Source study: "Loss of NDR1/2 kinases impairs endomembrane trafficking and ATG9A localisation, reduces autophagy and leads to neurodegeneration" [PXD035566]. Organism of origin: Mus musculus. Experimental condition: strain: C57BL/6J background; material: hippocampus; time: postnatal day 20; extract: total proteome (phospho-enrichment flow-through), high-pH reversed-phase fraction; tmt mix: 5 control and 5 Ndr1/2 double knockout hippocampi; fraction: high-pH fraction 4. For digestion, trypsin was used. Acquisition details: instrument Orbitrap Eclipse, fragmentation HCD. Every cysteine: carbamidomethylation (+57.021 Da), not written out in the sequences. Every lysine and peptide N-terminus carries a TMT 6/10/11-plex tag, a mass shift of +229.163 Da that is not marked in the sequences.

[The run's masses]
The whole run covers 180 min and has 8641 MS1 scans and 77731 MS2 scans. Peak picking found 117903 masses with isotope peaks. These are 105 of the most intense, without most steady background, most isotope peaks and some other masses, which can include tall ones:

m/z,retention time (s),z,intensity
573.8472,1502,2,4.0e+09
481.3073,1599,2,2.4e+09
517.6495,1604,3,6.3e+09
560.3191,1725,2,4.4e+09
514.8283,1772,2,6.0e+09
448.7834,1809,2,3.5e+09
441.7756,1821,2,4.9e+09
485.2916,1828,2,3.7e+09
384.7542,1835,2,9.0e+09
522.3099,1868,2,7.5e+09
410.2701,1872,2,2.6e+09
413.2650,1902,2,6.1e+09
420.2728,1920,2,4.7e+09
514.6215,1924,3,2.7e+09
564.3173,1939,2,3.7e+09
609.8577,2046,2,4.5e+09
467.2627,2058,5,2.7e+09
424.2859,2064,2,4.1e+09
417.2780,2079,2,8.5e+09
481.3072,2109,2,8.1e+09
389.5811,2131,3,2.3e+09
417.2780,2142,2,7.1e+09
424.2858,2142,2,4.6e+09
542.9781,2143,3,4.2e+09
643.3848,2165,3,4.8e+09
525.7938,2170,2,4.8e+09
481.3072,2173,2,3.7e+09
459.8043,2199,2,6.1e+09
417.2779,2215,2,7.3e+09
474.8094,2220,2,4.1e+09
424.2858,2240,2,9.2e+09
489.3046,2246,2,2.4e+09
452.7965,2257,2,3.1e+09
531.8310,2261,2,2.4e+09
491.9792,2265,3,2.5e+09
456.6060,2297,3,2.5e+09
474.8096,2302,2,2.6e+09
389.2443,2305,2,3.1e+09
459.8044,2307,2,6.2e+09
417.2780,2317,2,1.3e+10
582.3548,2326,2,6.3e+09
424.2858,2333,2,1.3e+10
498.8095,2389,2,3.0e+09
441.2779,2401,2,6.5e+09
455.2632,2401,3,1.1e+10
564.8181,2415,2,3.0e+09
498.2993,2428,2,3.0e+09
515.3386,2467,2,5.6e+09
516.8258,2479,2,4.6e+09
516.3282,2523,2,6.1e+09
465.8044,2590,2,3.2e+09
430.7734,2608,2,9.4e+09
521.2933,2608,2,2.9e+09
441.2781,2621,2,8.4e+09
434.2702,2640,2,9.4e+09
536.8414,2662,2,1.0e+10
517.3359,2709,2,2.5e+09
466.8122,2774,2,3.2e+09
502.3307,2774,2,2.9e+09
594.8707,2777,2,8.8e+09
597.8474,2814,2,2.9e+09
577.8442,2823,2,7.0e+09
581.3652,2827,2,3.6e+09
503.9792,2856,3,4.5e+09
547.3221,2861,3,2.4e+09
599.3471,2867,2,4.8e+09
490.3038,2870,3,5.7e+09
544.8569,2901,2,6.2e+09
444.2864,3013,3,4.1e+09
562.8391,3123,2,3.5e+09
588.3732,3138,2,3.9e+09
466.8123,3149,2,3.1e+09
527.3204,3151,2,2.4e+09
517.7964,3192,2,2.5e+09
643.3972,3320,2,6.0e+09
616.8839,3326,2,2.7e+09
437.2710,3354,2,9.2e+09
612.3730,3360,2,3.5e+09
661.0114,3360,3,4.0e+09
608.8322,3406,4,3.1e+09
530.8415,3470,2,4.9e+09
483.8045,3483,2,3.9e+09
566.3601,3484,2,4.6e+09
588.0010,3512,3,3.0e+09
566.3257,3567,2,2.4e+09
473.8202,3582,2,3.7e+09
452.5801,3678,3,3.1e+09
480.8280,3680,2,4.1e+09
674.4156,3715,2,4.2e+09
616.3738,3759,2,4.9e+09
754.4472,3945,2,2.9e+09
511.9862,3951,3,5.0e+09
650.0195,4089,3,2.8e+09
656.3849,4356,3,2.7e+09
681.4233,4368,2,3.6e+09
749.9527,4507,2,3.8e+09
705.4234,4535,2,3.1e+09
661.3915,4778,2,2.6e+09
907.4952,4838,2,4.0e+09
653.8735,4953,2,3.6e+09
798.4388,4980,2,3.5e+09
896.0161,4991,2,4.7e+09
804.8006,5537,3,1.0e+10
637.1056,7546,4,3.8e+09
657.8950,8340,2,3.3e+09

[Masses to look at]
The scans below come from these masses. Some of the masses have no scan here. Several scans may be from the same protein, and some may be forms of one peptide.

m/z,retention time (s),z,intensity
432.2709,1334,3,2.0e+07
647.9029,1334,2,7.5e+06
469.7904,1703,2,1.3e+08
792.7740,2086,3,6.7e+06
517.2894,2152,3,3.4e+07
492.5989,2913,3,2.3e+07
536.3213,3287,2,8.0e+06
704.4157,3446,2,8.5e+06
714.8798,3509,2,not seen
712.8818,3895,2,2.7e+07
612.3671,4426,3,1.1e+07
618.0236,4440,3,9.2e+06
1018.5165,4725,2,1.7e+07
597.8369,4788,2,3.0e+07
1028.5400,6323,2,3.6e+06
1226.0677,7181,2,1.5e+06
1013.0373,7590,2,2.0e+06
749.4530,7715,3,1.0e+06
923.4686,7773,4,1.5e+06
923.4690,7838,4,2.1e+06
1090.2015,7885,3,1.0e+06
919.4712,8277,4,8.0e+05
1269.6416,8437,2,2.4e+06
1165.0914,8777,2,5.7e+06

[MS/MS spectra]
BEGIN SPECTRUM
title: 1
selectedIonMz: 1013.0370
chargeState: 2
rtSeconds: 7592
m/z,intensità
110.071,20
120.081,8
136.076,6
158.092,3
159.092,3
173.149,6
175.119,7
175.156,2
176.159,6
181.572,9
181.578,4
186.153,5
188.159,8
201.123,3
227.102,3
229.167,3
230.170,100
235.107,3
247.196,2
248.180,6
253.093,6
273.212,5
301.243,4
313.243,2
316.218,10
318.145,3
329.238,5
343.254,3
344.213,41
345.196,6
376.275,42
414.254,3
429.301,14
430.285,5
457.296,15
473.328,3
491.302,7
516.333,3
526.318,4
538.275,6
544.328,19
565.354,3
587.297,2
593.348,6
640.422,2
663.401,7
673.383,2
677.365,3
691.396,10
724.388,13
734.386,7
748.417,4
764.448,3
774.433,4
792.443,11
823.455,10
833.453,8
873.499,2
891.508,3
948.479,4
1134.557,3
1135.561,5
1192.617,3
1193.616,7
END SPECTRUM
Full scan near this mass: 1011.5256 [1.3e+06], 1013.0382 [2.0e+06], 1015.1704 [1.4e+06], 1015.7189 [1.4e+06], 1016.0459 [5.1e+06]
Ranked matches:
#1 NISFTVWDVGGQ(+0.98)DK, 0.95
Source protein: ADP-ribosylation factor 1 (Arf1, P84078) (or a close relative)
Marked peaks: imm. F = 120.081, imm. W = 159.092, int IS = 201.123, tag ion = 230.170, int SF = 235.107, a1 = 316.218, b1 = 344.213, y1 = 376.275, a2 = 429.301, b2 = 457.296, y2 = 491.302, a3 = 516.333, b3-H2O = 526.318, b3 = 544.328, a4 = 663.401, b4-H2O = 673.383, y4 = 677.365, b4 = 691.396, y5 = 734.386, a5 = 764.448, b5-H2O = 774.433, b5 = 792.443, y6 = 833.453, b6-H2O = 873.499, b6 = 891.508, y7 = 948.479, y8 = 1134.557, b8 = 1192.617

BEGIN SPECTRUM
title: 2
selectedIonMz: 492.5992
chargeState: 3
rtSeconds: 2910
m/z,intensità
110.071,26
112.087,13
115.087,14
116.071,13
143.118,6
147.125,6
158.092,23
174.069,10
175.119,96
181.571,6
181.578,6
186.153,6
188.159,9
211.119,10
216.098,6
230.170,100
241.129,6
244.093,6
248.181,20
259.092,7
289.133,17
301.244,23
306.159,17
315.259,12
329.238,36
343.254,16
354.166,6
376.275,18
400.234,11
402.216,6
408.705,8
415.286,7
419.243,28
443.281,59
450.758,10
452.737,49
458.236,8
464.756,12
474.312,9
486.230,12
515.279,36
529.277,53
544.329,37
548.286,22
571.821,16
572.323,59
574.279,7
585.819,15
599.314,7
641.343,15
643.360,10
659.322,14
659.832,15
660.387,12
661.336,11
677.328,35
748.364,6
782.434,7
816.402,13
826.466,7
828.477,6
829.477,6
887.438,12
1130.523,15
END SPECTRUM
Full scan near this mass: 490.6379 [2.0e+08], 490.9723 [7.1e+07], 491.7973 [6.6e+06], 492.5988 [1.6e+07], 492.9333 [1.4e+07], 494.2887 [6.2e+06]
Ranked matches:
#1 VNEAREELMR, 0.99
Source protein: ADP-ribosylation factor 1 (Arf1, P84078) (or a close relative)
Marked peaks: imm. R-NH3 = 112.087, y1-NH3 = 158.092, y1 = 175.119, int NE-CO = 216.098, tag ion = 230.170, int NE = 244.093, int EE = 259.092, y2-NH3 = 289.133, a1 = 301.244, y2 = 306.159, b1 = 329.238, b5++ = 400.234, y3-NH3 = 402.216, y6-NH3++ = 408.705, a2 = 415.286, y3 = 419.243, b2 = 443.281, y7++ = 452.737, b6++ = 464.756, int EARE = 486.230, b7++ = 529.277, a3 = 544.329, y4 = 548.286, b3 = 572.323, y9++ = 574.279, b8++ = 585.819, b4 = 643.360, y5-H2O = 659.322, y5 = 677.328, b5-NH3 = 782.434, y6-NH3 = 816.402, y7-NH3 = 887.438, y9-NH3 = 1130.523

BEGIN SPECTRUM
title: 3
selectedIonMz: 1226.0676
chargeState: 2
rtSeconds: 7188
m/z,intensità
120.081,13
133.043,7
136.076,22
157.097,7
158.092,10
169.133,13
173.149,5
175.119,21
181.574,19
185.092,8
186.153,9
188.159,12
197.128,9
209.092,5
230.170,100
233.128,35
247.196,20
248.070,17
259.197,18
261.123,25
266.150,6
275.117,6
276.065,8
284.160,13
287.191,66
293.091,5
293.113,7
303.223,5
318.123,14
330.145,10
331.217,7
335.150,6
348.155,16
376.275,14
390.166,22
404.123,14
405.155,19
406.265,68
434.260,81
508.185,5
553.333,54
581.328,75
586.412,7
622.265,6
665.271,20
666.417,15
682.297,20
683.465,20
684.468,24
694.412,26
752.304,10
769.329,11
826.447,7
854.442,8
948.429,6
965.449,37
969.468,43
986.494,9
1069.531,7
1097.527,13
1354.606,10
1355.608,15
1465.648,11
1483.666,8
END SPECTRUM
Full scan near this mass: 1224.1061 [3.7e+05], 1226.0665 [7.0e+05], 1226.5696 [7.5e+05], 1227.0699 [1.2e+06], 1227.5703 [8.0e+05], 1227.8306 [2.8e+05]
Ranked matches:
#1 GFFICDQPYEPVSPYSCR, 0.99
Source protein: Bifunctional glutamate/proline--tRNA ligase (Eprs1, Q8CGC7)
Marked peaks: imm. F = 120.081, imm. C(cam) = 133.043, imm. Y = 136.076, int SP-CO = 157.097, y1-NH3 = 158.092, int PV-CO = 169.133, y1 = 175.119, int SP = 185.092, int PV = 197.128, tag ion = 230.170, int PY-CO = 233.128, int SC = 248.070, a1 = 259.197, int PY = 261.123, int PVS-H2O = 266.150, int CD = 276.065, int PVS = 284.160, b1 = 287.191, int YE = 293.113, y2-NH3 = 318.123, int SPY-H2O = 330.145, y2 = 335.150, int SPY = 348.155, int PYE = 390.166, int CDQ = 404.123, y3-NH3 = 405.155, a2 = 406.265, b2 = 434.260, int PYSC = 508.185, a3 = 553.333, b3 = 581.328, y5-NH3 = 665.271, a4 = 666.417, y5 = 682.297, b4 = 694.412, y6-NH3 = 752.304, y6 = 769.329, a5 = 826.447, b5 = 854.442, y8-NH3 = 948.429, y8 = 965.449, b6 = 969.468, a7 = 1069.531, b7 = 1097.527, y11 = 1354.606, y11 13C = 1355.608, y12-NH3 = 1465.648

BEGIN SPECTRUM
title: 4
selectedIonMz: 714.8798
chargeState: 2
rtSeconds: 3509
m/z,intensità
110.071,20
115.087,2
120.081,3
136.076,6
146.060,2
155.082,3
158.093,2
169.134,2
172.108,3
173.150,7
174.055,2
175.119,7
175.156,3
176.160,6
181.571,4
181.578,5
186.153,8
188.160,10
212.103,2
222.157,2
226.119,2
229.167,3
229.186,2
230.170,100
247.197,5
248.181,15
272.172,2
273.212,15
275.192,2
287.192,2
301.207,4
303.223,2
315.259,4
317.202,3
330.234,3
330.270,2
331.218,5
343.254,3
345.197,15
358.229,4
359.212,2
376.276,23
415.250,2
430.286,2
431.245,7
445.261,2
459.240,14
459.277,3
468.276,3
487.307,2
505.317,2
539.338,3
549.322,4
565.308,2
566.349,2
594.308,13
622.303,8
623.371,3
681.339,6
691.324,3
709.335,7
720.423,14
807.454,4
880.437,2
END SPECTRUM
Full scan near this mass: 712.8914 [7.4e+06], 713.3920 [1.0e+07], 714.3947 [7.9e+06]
Ranked matches:
#1 DNYSPGW(+3.99)K, 0.90
Source protein: Bifunctional glutamate/proline--tRNA ligase (Eprs1, Q8CGC7)
Marked peaks: imm. Y = 136.076, tag ion = 230.170, a1 = 317.202, b1 = 345.197, y1 = 376.276, a2 = 431.245, b2 = 459.240, y2-NH3 = 549.322, y2 = 566.349, a3 = 594.308, b3 = 622.303, y3 = 623.371, a4 = 681.339, b4-H2O = 691.324, b4 = 709.335, y4 = 720.423, y5 = 807.454

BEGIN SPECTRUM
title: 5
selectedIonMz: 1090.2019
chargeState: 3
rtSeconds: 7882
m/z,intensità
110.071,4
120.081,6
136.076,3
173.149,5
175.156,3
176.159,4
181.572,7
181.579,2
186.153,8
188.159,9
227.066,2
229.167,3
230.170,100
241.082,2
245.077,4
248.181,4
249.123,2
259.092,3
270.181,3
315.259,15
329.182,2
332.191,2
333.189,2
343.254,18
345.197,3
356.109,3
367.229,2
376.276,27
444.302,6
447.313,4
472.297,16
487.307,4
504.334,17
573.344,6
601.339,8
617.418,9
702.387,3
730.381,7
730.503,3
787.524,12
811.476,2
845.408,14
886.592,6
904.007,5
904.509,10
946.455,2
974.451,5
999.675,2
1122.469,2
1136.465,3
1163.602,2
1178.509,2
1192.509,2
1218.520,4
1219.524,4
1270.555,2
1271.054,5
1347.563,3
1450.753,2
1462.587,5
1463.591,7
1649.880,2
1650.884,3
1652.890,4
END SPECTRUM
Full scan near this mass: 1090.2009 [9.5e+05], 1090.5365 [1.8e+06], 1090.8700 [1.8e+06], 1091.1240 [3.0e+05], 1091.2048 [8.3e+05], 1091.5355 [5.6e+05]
Ranked matches:
#1 LEEEDEDEEDGERGCTFLVGLIQK, 0.99
Source protein: Calpain-2 catalytic subunit (Capn2, O08529)
Marked peaks: imm. F = 120.081, int ED-H2O = 227.066, tag ion = 230.170, int EE-H2O = 241.082, int ED = 245.077, int TF = 249.123, int EE = 259.092, int LVG = 270.181, a1 = 315.259, b1 = 343.254, y1 = 376.276, a2 = 444.302, b2 = 472.297, y2-NH3 = 487.307, y2 = 504.334, a3 = 573.344, b3 = 601.339, y3 = 617.418, a4 = 702.387, b4 = 730.381, y4 = 730.503, y5 = 787.524, b5 = 845.408, y6 = 886.592, y14++ = 904.007, y14++ 13C = 904.509, a6 = 946.455, b6 = 974.451, y7 = 999.675, b8 = 1218.520, b8 13C = 1219.524, b9 = 1347.563, b10 = 1462.587, b10 13C = 1463.591

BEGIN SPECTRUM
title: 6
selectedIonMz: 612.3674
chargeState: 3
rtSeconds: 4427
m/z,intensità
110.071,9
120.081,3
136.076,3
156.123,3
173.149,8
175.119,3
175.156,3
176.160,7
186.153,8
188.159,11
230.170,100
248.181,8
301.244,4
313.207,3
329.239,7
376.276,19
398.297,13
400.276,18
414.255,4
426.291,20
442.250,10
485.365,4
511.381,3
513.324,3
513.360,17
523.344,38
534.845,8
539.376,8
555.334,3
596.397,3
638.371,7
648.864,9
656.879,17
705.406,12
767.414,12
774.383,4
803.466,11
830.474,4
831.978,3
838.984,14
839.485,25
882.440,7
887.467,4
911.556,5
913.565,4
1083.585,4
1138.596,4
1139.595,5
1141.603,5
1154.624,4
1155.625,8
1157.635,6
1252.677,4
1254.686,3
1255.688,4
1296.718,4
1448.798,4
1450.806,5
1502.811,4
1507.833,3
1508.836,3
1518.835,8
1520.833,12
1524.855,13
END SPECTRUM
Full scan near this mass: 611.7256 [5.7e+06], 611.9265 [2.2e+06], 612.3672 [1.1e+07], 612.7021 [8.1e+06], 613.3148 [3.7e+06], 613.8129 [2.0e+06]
Ranked matches:
#1 PVLGKDEDFK, 0.99
Source protein: Bifunctional glutamate/proline--tRNA ligase (Eprs1, Q8CGC7)
Marked peaks: imm. F = 120.081, tag ion = 230.170, y1 = 376.276, a2 = 398.297, b2 = 426.291, a3 = 511.381, y2 = 523.344, b6++ = 534.845, b3 = 539.376, b4 = 596.397, y3 = 638.371, y7++ = 648.864, b8++ = 656.879, y8++ = 705.406, y4 = 767.414, y5 = 882.440, y7 = 1296.718

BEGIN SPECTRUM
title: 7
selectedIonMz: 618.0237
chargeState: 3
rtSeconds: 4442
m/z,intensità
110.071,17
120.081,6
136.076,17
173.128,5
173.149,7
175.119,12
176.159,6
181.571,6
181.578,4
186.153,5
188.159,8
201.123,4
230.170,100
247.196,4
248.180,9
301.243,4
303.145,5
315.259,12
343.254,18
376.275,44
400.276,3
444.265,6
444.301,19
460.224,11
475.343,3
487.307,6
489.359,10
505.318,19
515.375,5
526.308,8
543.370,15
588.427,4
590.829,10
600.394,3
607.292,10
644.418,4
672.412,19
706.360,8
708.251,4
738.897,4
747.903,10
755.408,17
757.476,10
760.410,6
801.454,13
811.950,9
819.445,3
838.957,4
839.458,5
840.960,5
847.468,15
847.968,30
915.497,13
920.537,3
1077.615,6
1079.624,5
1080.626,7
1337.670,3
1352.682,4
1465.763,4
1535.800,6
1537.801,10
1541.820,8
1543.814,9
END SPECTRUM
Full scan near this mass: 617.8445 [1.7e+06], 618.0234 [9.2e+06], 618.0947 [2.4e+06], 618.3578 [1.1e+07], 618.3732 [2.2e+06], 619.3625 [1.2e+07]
Ranked matches:
#1 LTVEENYRLEK, 0.99
Source protein: Melanoma inhibitory activity protein 2 (Mia2, Q91ZV0)
Marked peaks: imm. Y = 136.076, tag ion = 230.170, a1 = 315.259, b1 = 343.254, y1 = 376.275, b2 = 444.301, y2-H2O = 487.307, y2 = 505.318, a3 = 515.375, y6++ = 526.308, b3 = 543.370, y7++ = 590.829, y3-H2O = 600.394, a4 = 644.418, b4 = 672.412, b10++ = 738.897, y10++ = 755.408, y4-NH3 = 757.476, b5 = 801.454, b6 = 915.497, y5-NH3 = 920.537

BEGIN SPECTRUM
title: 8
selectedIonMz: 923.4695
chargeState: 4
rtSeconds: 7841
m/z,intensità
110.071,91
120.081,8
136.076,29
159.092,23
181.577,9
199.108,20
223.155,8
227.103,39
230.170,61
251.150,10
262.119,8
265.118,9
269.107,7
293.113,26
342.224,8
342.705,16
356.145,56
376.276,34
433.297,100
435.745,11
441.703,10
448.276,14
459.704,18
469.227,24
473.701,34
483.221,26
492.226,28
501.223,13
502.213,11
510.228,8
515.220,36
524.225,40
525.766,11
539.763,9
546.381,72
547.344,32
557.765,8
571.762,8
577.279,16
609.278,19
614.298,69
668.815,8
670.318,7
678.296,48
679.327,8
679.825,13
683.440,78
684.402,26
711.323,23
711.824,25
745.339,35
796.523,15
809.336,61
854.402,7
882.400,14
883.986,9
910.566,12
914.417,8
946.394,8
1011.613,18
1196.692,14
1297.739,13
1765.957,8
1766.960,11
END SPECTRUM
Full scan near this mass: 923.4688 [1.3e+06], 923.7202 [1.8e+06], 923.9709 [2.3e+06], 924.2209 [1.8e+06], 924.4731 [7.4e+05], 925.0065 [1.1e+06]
Ranked matches:
#1 M(+15.99)GEDMHTIGFGIYEVPEELTGQTNIHLGK, 0.99
Source protein: Calpain-2 catalytic subunit (Capn2, O08529)
Marked peaks: imm. H = 110.071, imm. F = 120.081, imm. Y = 136.076, int PE-CO = 199.108, int IH-CO = 223.155, int PE = 227.103, tag ion = 230.170, int IH = 251.150, int GFG = 262.119, int YE-CO = 265.118, int MH = 269.107, int YE = 293.113, y4++ = 342.224, int PEE = 356.145, y1 = 376.276, y2 = 433.297, int PEEL = 469.227, b6++ = 473.701, b7-H2O++ = 515.220, b7++ = 524.225, y3 = 546.381, b8-H2O++ = 571.762, b9++ = 609.278, b4-CH4SO = 614.298, b4 = 678.296, y4 = 683.440, b11++ = 711.323, b11++ 13C = 711.824, b5-CH4SO = 745.339, y5 = 796.523, b5 = 809.336, b6-CH4SO = 882.400, y6 = 910.566, b6 = 946.394, y7 = 1011.613, y9 = 1196.692, y10 = 1297.739, y14 = 1765.957, y14 13C = 1766.960

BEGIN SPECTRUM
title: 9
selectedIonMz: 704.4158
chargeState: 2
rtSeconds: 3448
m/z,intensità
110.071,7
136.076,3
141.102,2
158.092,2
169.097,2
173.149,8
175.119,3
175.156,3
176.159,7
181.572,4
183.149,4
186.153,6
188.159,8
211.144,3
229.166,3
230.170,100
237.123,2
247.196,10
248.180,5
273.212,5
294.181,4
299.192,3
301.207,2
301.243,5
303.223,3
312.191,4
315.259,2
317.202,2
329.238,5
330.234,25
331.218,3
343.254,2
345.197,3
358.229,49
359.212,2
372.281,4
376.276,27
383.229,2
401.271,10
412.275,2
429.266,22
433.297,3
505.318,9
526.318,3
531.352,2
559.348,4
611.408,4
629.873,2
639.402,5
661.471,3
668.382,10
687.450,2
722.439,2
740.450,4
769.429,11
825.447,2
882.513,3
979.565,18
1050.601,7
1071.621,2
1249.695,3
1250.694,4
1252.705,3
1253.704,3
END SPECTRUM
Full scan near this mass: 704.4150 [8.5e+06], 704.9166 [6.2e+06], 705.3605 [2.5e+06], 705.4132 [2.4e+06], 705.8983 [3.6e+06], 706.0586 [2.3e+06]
Ranked matches:
#1 QAPLTYEK, 0.99
Source protein: AT-rich interactive domain-containing protein 1A (Arid1a, A2BH40)
Marked peaks: imm. Y = 136.076, int AP-CO = 141.102, int AP = 169.097, int PL-CO = 183.149, int PL = 211.144, tag ion = 230.170, int PLT-H2O = 294.181, int PLT = 312.191, a1 = 330.234, b1 = 358.229, y1 = 376.276, int APLT = 383.229, a2 = 401.271, b2 = 429.266, y2 = 505.318, b3 = 526.318, a4 = 611.408, b4 = 639.402, y3 = 668.382, b5-H2O = 722.439, b5 = 740.450, y4 = 769.429, y5 = 882.513, y6 = 979.565, y7 = 1050.601

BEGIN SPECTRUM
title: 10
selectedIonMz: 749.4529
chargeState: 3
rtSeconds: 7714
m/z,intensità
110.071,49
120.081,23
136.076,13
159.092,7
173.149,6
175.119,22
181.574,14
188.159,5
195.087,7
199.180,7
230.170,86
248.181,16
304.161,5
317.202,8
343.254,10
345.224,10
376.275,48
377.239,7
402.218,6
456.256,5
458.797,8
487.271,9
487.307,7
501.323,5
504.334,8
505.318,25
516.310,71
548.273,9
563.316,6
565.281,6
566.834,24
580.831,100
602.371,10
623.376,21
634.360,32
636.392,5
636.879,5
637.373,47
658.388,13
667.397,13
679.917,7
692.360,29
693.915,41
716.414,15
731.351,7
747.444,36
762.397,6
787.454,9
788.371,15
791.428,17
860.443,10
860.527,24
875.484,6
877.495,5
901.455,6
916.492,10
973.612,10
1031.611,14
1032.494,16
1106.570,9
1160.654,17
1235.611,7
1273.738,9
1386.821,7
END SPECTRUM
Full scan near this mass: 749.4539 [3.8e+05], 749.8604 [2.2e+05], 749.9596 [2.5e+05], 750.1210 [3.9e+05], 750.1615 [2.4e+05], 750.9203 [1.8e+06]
Ranked matches:
#1 SKLEDEILLLEEK, 0.99
Source protein: Melanoma inhibitory activity protein 2 (Mia2, Q91ZV0)
Marked peaks: tag ion = 230.170, b1 = 317.202, y1 = 376.275, b4++ = 458.797, y10+++ = 487.271, y6++ = 487.307, y2 = 505.318, b5++ = 516.310, b6++ = 580.831, y3 = 634.360, b7++ = 637.373, b8++ = 693.915, y4 = 747.444, y5 = 860.527, y6 = 973.612, b5 = 1031.611, b6 = 1160.654, b7 = 1273.738, b8 = 1386.821

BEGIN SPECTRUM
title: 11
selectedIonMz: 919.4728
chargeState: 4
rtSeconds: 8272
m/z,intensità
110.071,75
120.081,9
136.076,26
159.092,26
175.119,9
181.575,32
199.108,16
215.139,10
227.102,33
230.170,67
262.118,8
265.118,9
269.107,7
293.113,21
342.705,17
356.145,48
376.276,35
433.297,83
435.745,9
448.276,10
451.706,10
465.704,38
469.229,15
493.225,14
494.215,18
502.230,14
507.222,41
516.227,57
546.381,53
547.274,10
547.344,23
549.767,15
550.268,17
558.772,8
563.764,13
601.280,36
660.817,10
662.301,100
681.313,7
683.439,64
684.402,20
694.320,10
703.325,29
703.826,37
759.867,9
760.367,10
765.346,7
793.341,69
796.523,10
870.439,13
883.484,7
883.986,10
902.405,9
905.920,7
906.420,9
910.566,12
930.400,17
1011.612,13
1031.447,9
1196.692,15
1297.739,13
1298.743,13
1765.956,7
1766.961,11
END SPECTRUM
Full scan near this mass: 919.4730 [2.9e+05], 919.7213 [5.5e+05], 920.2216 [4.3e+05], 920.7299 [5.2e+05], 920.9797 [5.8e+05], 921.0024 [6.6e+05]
Against scan 8, this peptide measures about 15.99 Da lighter. The peaks in common include scan 8's y3, y4, y5, y6, y7, y9, y10 and y14. Moved by the same mass, divided by the ion's charge: that scan's b4 to 662.301, b5 to 793.341, b6 to 930.400, b6++ to 465.704, b7++ to 516.227.
Ranked matches:
#1 MGEDMHTIGFGIYEVPEELTGQTNIHLGK, 0.99
Source protein: Calpain-2 catalytic subunit (Capn2, O08529)
Marked peaks: imm. H = 110.071, imm. F = 120.081, imm. Y = 136.076, int PE-CO = 199.108, int TI = 215.139, int PE = 227.102, tag ion = 230.170, int GFG = 262.118, int YE-CO = 265.118, int MH = 269.107, int YE = 293.113, int PEE = 356.145, y1 = 376.276, y2 = 433.297, b6++ = 465.704, int PEEL = 469.229, b7-H2O++ = 507.222, b7++ = 516.227, y3 = 546.381, b3 = 547.274, b8-H2O++ = 563.764, b9++ = 601.280, b4 = 662.301, y4 = 683.439, b11-H2O++ = 694.320, b11++ = 703.325, b11++ 13C = 703.826, b12++ = 759.867, b12++ 13C = 760.367, a5 = 765.346, b5 = 793.341, y5 = 796.523, y14++ = 883.484, y14++ 13C = 883.986, a6 = 902.405, b14++ = 905.920, b14++ 13C = 906.420, y6 = 910.566, b6 = 930.400, y7 = 1011.612, b7 = 1031.447, y9 = 1196.692, y10 = 1297.739, y10 13C = 1298.743, y14 = 1765.956, y14 13C = 1766.961

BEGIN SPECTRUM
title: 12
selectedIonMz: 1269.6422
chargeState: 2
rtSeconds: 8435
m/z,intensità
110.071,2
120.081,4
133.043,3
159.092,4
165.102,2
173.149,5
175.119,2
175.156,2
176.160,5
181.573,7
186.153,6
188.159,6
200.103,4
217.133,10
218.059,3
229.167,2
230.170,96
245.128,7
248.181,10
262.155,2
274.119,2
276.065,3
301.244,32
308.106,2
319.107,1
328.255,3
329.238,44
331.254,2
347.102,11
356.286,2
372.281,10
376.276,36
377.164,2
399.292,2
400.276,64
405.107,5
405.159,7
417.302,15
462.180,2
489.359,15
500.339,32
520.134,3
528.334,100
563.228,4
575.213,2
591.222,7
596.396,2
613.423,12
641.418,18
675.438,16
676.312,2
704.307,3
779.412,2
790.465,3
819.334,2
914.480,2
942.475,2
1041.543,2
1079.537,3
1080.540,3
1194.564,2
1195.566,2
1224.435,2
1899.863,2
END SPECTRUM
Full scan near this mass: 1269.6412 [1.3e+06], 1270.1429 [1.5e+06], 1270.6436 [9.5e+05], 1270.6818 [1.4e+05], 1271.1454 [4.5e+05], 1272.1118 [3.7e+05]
Ranked matches:
#1 VAQIPFCGEIDCEDWIK, 0.99
Source protein: Bifunctional glutamate/proline--tRNA ligase (Eprs1, Q8CGC7)
Marked peaks: imm. F = 120.081, imm. C(cam) = 133.043, imm. W = 159.092, int AQ = 200.103, int PF-CO = 217.133, int CG = 218.059, tag ion = 230.170, int PF = 245.128, int DC = 276.065, a1 = 301.244, int FC = 308.106, b1 = 329.238, int CGE = 347.102, a2 = 372.281, y1 = 376.276, b2 = 400.276, int DCE = 405.107, int PFC = 405.159, int PFCG = 462.180, y2 = 489.359, a3 = 500.339, int DCED = 520.134, b3 = 528.334, int PFCGE = 591.222, a4 = 613.423, b4 = 641.418, y3 = 675.438, int PFCGEI = 704.307, y4 = 790.465, y6 = 1079.537, y6 13C = 1080.540, y7 = 1194.564

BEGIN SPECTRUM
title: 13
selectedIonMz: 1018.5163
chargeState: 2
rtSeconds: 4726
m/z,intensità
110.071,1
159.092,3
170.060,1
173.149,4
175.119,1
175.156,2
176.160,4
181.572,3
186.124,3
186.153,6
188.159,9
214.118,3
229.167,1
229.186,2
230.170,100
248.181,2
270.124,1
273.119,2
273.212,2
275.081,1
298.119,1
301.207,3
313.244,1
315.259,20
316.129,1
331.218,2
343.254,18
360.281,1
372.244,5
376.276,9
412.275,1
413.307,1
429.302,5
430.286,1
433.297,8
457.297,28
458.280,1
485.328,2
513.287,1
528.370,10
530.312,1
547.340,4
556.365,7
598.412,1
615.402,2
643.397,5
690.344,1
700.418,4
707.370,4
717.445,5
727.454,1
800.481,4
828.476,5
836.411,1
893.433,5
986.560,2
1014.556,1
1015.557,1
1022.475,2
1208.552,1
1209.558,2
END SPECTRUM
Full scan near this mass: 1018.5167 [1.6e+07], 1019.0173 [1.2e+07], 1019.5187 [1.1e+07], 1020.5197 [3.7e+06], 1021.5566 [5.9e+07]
Ranked matches:
#1 INVSGQWEGECNGK, 0.99
Source protein: Adapter molecule crk (Crk, Q64010)
Marked peaks: imm. W = 159.092, int NV-CO = 186.124, int NV = 214.118, tag ion = 230.170, int SGQ = 273.119, int CN = 275.081, int WE-H2O = 298.119, a1 = 315.259, int WE = 316.129, b1 = 343.254, y1 = 376.276, a2 = 429.302, y2 = 433.297, b2 = 457.297, a3 = 528.370, y3-NH3 = 530.312, y3 = 547.340, b3 = 556.365, a4 = 615.402, b4 = 643.397, y4-NH3 = 690.344, b5 = 700.418, y4 = 707.370, a6 = 800.481, b6 = 828.476, y5 = 836.411, y6 = 893.433, a7 = 986.560, b7 = 1014.556, b7 13C = 1015.557, y7 = 1022.475, y8 = 1208.552

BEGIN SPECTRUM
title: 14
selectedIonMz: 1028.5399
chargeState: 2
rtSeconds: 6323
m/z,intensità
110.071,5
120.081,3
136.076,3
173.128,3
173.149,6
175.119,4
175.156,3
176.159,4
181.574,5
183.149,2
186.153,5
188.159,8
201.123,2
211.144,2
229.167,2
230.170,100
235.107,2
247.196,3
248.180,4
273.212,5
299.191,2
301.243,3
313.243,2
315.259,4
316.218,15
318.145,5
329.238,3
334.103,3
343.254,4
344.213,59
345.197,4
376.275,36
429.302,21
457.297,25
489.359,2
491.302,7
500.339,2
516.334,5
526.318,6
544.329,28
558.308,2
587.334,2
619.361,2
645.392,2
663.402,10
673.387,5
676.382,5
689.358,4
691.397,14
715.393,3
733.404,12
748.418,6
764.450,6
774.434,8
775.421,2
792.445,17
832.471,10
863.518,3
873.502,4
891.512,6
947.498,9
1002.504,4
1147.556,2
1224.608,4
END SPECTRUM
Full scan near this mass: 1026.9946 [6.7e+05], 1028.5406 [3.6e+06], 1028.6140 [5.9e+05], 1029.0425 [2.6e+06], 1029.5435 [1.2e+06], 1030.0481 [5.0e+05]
Compared with scan 1, this peptide measures about 31.01 Da heavier. Recurring here: that scan's b1, b2, b3, b4, b5, b6, y1 and y2.
Ranked matches:
#1 NISFTVW(+31.99)DVGGQDK, 0.90
Source protein: ADP-ribosylation factor 1 (Arf1, P84078) (or a close relative)
Marked peaks: imm. F = 120.081, int IS-CO = 173.128, int IS = 201.123, tag ion = 230.170, int SF = 235.107, a1 = 316.218, int VW(+31.99) = 318.145, int W(+31.99)D = 334.103, b1 = 344.213, y1 = 376.275, a2 = 429.302, b2 = 457.297, y2 = 491.302, a3 = 516.334, b3-H2O = 526.318, b3 = 544.329, y3 = 619.361, a4 = 663.402, b4-H2O = 673.387, y4 = 676.382, b4 = 691.397, y5-H2O = 715.393, y5 = 733.404, a5 = 764.450, b5-H2O = 774.434, b5-NH3 = 775.421, b5 = 792.445, y6 = 832.471, a6 = 863.518, b6-H2O = 873.502, b6 = 891.512, y7 = 947.498, y8-H2O = 1147.556, b8 = 1224.608

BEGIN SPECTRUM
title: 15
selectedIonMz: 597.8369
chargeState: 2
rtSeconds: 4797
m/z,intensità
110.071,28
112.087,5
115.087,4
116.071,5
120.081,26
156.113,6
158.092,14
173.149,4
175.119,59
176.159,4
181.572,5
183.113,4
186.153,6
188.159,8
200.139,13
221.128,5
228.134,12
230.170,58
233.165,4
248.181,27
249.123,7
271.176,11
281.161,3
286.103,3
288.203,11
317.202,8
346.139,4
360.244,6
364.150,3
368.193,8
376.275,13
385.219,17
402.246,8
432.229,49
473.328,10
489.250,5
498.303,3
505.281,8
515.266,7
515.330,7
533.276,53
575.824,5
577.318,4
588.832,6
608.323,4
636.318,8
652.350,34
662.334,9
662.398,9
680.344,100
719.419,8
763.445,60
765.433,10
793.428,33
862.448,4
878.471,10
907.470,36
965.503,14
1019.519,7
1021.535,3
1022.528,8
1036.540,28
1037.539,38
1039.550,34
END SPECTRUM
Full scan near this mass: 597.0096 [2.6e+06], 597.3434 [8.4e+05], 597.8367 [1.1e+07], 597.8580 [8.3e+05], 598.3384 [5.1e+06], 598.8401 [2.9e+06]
Ranked matches:
#1 SDTFINLR, 0.99
Source protein: Calpain-2 catalytic subunit (Capn2, O08529)
Marked peaks: imm. R-NH3 = 112.087, imm. F = 120.081, y1-NH3 = 158.092, y1 = 175.119, int IN-CO = 200.139, int TF-CO = 221.128, int IN = 228.134, tag ion = 230.170, int TF = 249.123, y2-NH3 = 271.176, y2 = 288.203, b1 = 317.202, int DTF-H2O = 346.139, int DTF = 364.150, y3-NH3 = 385.219, y3 = 402.246, b2 = 432.229, y4-NH3 = 498.303, a3 = 505.281, b3-H2O = 515.266, y4 = 515.330, b3 = 533.276, prec-H2O++ = 588.832, a4 = 652.350, b4-H2O = 662.334, y5 = 662.398, b4 = 680.344, y6 = 763.445, a5 = 765.433, b5 = 793.428, y7 = 878.471, b6 = 907.470

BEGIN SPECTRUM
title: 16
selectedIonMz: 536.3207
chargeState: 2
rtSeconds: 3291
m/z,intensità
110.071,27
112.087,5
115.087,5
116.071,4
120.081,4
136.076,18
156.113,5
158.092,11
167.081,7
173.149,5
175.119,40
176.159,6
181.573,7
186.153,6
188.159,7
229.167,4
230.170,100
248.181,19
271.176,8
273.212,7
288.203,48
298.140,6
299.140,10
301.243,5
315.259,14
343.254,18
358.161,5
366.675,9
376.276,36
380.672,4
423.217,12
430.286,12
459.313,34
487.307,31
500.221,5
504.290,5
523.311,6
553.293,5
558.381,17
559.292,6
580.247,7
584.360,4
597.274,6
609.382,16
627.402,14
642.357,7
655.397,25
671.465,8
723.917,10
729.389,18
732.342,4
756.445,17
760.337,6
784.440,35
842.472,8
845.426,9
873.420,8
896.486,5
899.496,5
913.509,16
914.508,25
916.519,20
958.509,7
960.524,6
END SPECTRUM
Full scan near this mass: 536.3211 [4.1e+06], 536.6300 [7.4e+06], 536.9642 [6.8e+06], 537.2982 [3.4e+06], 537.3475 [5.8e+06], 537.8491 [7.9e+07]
Ranked matches:
#1 LSGPAELR, 0.99
Source protein: Melanoma inhibitory activity protein 2 (Mia2, Q91ZV0)
Marked peaks: imm. R-NH3 = 112.087, y1-NH3 = 158.092, y1 = 175.119, tag ion = 230.170, y2-NH3 = 271.176, y2 = 288.203, int PAE = 298.140, a1 = 315.259, b1 = 343.254, b2 = 430.286, a3 = 459.313, b3 = 487.307, b4 = 584.360, a5 = 627.402, y6 = 642.357, b5 = 655.397, y7 = 729.389, a6 = 756.445, b6 = 784.440

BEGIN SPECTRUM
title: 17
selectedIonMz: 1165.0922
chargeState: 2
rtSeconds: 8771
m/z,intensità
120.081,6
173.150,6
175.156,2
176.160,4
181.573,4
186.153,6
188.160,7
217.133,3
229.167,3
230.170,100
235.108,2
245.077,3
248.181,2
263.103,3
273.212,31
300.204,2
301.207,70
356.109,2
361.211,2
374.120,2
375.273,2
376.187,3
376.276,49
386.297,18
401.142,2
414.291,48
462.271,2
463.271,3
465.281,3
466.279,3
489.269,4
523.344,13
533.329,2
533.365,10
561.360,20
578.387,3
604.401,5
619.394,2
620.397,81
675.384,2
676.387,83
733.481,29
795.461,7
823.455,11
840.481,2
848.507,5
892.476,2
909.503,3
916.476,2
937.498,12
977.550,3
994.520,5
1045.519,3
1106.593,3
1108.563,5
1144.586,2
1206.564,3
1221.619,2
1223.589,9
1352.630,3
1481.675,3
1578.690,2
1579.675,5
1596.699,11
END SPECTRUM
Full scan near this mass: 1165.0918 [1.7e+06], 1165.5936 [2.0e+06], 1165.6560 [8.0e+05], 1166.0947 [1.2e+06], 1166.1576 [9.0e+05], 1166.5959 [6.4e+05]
Ranked matches:
#1 ALFDFNGNDEEDLPFK, 0.99
Source protein: Adapter molecule crk (Crk, Q64010)
Marked peaks: imm. F = 120.081, tag ion = 230.170, int FD-CO = 235.108, int DE = 245.077, int FD = 263.103, a1 = 273.212, b1 = 301.207, int DEE-H2O = 356.109, int DEE = 374.120, int LFD = 376.187, y1 = 376.276, a2 = 386.297, int NGND = 401.142, b2 = 414.291, y2 = 523.344, a3 = 533.365, b3 = 561.360, y3 = 620.397, b4 = 676.387, y4 = 733.481, a5 = 795.461, b5 = 823.455, y5 = 848.507, a6 = 909.503, b6 = 937.498, y6 = 977.550, b7 = 994.520, y7 = 1106.593, b8 = 1108.563, b9-NH3 = 1206.564, y8 = 1221.619, b9 = 1223.589, b10 = 1352.630, b11 = 1481.675, b12-H2O = 1578.690, b12-NH3 = 1579.675, b12 = 1596.699

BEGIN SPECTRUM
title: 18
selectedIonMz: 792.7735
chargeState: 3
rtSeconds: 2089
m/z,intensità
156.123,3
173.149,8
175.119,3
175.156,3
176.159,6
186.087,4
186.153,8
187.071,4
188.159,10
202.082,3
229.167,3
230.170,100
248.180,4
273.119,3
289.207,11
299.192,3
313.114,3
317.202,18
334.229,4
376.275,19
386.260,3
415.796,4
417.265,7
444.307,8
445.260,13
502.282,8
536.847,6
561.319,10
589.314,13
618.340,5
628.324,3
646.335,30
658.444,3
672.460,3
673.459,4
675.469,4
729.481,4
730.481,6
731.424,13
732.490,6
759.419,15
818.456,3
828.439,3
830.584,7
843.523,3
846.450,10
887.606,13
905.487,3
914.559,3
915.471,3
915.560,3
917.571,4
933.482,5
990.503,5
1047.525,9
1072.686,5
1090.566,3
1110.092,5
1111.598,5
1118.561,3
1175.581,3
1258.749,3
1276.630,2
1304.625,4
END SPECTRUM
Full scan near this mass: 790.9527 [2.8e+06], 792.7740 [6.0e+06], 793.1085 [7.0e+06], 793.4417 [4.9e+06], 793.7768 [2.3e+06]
Ranked matches:
#1 SQGSGLSSGGAGEGQGPKK, 0.99
Source protein: Bifunctional glutamate/proline--tRNA ligase (Eprs1, Q8CGC7)
Marked peaks: int QG = 186.087, int GE = 187.071, int GSG = 202.082, tag ion = 230.170, int QGS = 273.119, a1 = 289.207, b1 = 317.202, y1 = 376.275, y3++ = 415.796, a2 = 417.265, y4++ = 444.307, b2 = 445.260, b3 = 502.282, y6++ = 536.847, a4 = 561.319, b4 = 589.314, a5 = 618.340, b5-H2O = 628.324, b5 = 646.335, a6 = 731.424, b6 = 759.419, a7 = 818.456, b7-H2O = 828.439, y3 = 830.584, b7 = 846.450, y4 = 887.606, a8 = 905.487, b8-H2O = 915.471, b8 = 933.482, b9 = 990.503, b10 = 1047.525, y6 = 1072.686, a11 = 1090.566, b11 = 1118.561, b12 = 1175.581, y8 = 1258.749, a13 = 1276.630, b13 = 1304.625

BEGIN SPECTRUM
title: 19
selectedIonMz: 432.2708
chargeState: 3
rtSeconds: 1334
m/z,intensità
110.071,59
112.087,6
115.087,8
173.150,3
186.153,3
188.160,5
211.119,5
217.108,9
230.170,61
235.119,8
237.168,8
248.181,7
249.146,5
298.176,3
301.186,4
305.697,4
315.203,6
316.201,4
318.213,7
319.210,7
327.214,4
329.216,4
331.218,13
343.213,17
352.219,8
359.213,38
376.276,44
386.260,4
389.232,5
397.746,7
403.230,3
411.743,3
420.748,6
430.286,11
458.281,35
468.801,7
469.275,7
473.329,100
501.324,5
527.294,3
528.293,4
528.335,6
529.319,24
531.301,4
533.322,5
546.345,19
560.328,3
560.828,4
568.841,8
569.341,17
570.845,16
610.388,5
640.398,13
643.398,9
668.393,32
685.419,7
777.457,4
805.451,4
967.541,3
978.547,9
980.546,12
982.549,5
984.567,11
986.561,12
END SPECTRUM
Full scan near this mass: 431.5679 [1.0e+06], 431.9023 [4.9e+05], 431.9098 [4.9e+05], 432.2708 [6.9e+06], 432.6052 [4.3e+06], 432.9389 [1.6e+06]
Ranked matches:
#1 EVARHPK, 0.99
Source protein: Bifunctional glutamate/proline--tRNA ligase (Eprs1, Q8CGC7)
Marked peaks: imm. H = 110.071, imm. R-NH3 = 112.087, tag ion = 230.170, int HP = 235.119, y2++ = 237.168, y3++ = 305.697, int VAR = 327.214, a1 = 331.218, b4++ = 343.213, b1 = 359.213, y1 = 376.276, b5-NH3++ = 403.230, b5++ = 411.743, a2 = 430.286, b2 = 458.281, y6++ = 468.801, y2 = 473.329, a3 = 501.324, b3 = 529.319, y3 = 610.388, b4-NH3 = 668.393, b4 = 685.419, b5-NH3 = 805.451

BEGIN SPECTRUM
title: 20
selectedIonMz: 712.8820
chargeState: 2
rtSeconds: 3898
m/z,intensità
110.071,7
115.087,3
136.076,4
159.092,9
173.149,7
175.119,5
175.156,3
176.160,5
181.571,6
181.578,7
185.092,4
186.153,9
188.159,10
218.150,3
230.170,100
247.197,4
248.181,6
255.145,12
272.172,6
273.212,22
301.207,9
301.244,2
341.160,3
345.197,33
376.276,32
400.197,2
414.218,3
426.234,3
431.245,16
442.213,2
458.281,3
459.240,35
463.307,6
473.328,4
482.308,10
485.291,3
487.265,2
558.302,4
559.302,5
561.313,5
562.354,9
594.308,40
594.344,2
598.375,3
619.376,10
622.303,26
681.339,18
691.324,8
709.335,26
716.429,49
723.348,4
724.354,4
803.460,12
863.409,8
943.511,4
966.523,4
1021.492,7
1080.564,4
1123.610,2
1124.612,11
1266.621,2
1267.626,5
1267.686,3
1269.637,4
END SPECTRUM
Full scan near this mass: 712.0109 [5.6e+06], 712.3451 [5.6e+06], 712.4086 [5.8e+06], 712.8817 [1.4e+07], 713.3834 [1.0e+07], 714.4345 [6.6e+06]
Compared with scan 4, the neutral mass is about 4.00 Da lighter. The peaks in common include that scan's b1, b2, b3, b4 and y1. Shifted by that mass: that scan's y2 to 562.354, y3 to 619.376, y4 to 716.429, y5 to 803.460.
Ranked matches:
#1 DNYSPGWK, 0.99
Source protein: Bifunctional glutamate/proline--tRNA ligase (Eprs1, Q8CGC7)
Marked peaks: imm. Y = 136.076, imm. W = 159.092, int SP = 185.092, tag ion = 230.170, int PGW = 341.160, b1 = 345.197, y1 = 376.276, a2 = 431.245, b2-NH3 = 442.213, b2 = 459.240, y2 = 562.354, a3 = 594.308, y3 = 619.376, b3 = 622.303, a4 = 681.339, b4-H2O = 691.324, b4 = 709.335, y4 = 716.429, y5 = 803.460, b6 = 863.409, y6 = 966.523, y7 = 1080.564
Probable second peptide in the scan: APSLQSEPLPR (2+, m/z 712.41): y1 = 175.119, y2 = 272.172, y4 = 482.308, b3 = 485.291, b4 = 598.375, y10 = 1123.610

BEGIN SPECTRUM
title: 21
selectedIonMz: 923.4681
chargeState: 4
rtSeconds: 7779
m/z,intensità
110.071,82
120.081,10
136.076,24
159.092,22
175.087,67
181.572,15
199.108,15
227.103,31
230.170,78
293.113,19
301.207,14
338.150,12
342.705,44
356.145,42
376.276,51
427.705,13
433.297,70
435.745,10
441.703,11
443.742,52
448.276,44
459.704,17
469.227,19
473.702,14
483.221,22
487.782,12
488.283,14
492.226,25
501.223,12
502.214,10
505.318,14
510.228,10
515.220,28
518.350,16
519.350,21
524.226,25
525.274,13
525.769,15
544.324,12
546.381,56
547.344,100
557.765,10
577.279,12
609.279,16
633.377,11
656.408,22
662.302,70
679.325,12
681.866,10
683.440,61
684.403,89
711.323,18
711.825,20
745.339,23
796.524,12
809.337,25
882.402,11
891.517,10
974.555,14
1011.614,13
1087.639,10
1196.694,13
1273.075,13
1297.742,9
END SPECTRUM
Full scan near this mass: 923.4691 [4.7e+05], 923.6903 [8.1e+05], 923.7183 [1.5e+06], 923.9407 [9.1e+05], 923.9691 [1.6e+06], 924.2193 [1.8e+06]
Same precursor as scan 8. A modification may sit on another residue here, which would move the fragments between the two sites. Recurring here: that scan's y1, y2, y3, y4, y5, y7, y9 and y10.
Ranked matches:
#1 MGEDM(+15.99)HTIGFGIYEVPEELTGQTNIHLGK, 0.98
Source protein: Calpain-2 catalytic subunit (Capn2, O08529)
Marked peaks: imm. H = 110.071, imm. F = 120.081, imm. Y = 136.076, tag ion = 230.170, int PEE = 356.145, y1 = 376.276, y2 = 433.297, int PEEL = 469.227, b6++ = 473.702, b7-H2O++ = 515.220, b7++ = 524.226, y3 = 546.381, b9++ = 609.279, b4 = 662.302, y4 = 683.440, b11++ = 711.323, b11++ 13C = 711.825, b5-CH4SO = 745.339, y5 = 796.524, b5 = 809.337, b6-CH4SO = 882.402, y7 = 1011.614, y9 = 1196.694, y10 = 1297.742

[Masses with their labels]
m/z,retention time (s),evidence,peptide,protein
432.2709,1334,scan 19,EVARHPK,Eprs1
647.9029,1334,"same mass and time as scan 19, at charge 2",EVARHPK,Eprs1
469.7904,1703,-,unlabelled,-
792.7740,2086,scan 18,SQGSGLSSGGAGEGQGPKK,Eprs1
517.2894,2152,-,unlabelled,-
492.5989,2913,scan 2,VNEAREELMR,Arf1 (or a close relative)
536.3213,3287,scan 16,LSGPAELR,Mia2
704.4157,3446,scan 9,QAPLTYEK,Arid1a
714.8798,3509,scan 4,DNYSPGW(+3.99)K,Eprs1
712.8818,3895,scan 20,DNYSPGWK,Eprs1
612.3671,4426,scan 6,PVLGKDEDFK,Eprs1
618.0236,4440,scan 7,LTVEENYRLEK,Mia2
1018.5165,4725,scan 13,INVSGQWEGECNGK,Crk
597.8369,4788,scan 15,SDTFINLR,Capn2
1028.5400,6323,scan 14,NISFTVW(+31.99)DVGGQDK,Arf1 (or a close relative)
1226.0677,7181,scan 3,GFFICDQPYEPVSPYSCR,Eprs1
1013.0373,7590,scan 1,NISFTVWDVGGQ(+0.98)DK,Arf1 (or a close relative)
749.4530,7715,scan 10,SKLEDEILLLEEK,Mia2
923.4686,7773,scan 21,MGEDM(+15.99)HTIGFGIYEVPEELTGQTNIHLGK,Capn2
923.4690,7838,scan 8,M(+15.99)GEDMHTIGFGIYEVPEELTGQTNIHLGK,Capn2
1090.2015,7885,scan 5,LEEEDEDEEDGERGCTFLVGLIQK,Capn2
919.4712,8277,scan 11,MGEDMHTIGFGIYEVPEELTGQTNIHLGK,Capn2
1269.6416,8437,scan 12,VAQIPFCGEIDCEDWIK,Eprs1
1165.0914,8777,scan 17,ALFDFNGNDEEDLPFK,Crk

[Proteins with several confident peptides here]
- Scans 1, 2 and 14: 2 peptides of ADP-ribosylation factor 1 (Arf1, P84078). These scans cover residues 60-73 and 100-109 of its 181 residues. Each could also come from a close relative.
- Scans 3, 4, 6, 12, 18, 19 and 20: 6 peptides of Bifunctional glutamate/proline--tRNA ligase (Eprs1, Q8CGC7). These scans cover residues 529-535, 633-642, 676-693, 992-1010, 1347-1354 and 1442-1458 of its 1512 residues.
- Scans 5, 8, 11, 15 and 21: 3 peptides of Calpain-2 catalytic subunit (Capn2, O08529). These scans cover residues 391-414, 422-450 and 462-469 of its 700 residues.
- Scans 7, 10 and 16: 3 peptides of Melanoma inhibitory activity protein 2 (Mia2, Q91ZV0). These scans cover residues 736-748, 995-1005 and 1227-1234 of its 1396 residues.
- Scans 13 and 17: 2 peptides of Adapter molecule crk (Crk, Q64010). These scans cover residues 139-154 and 269-282 of its 304 residues.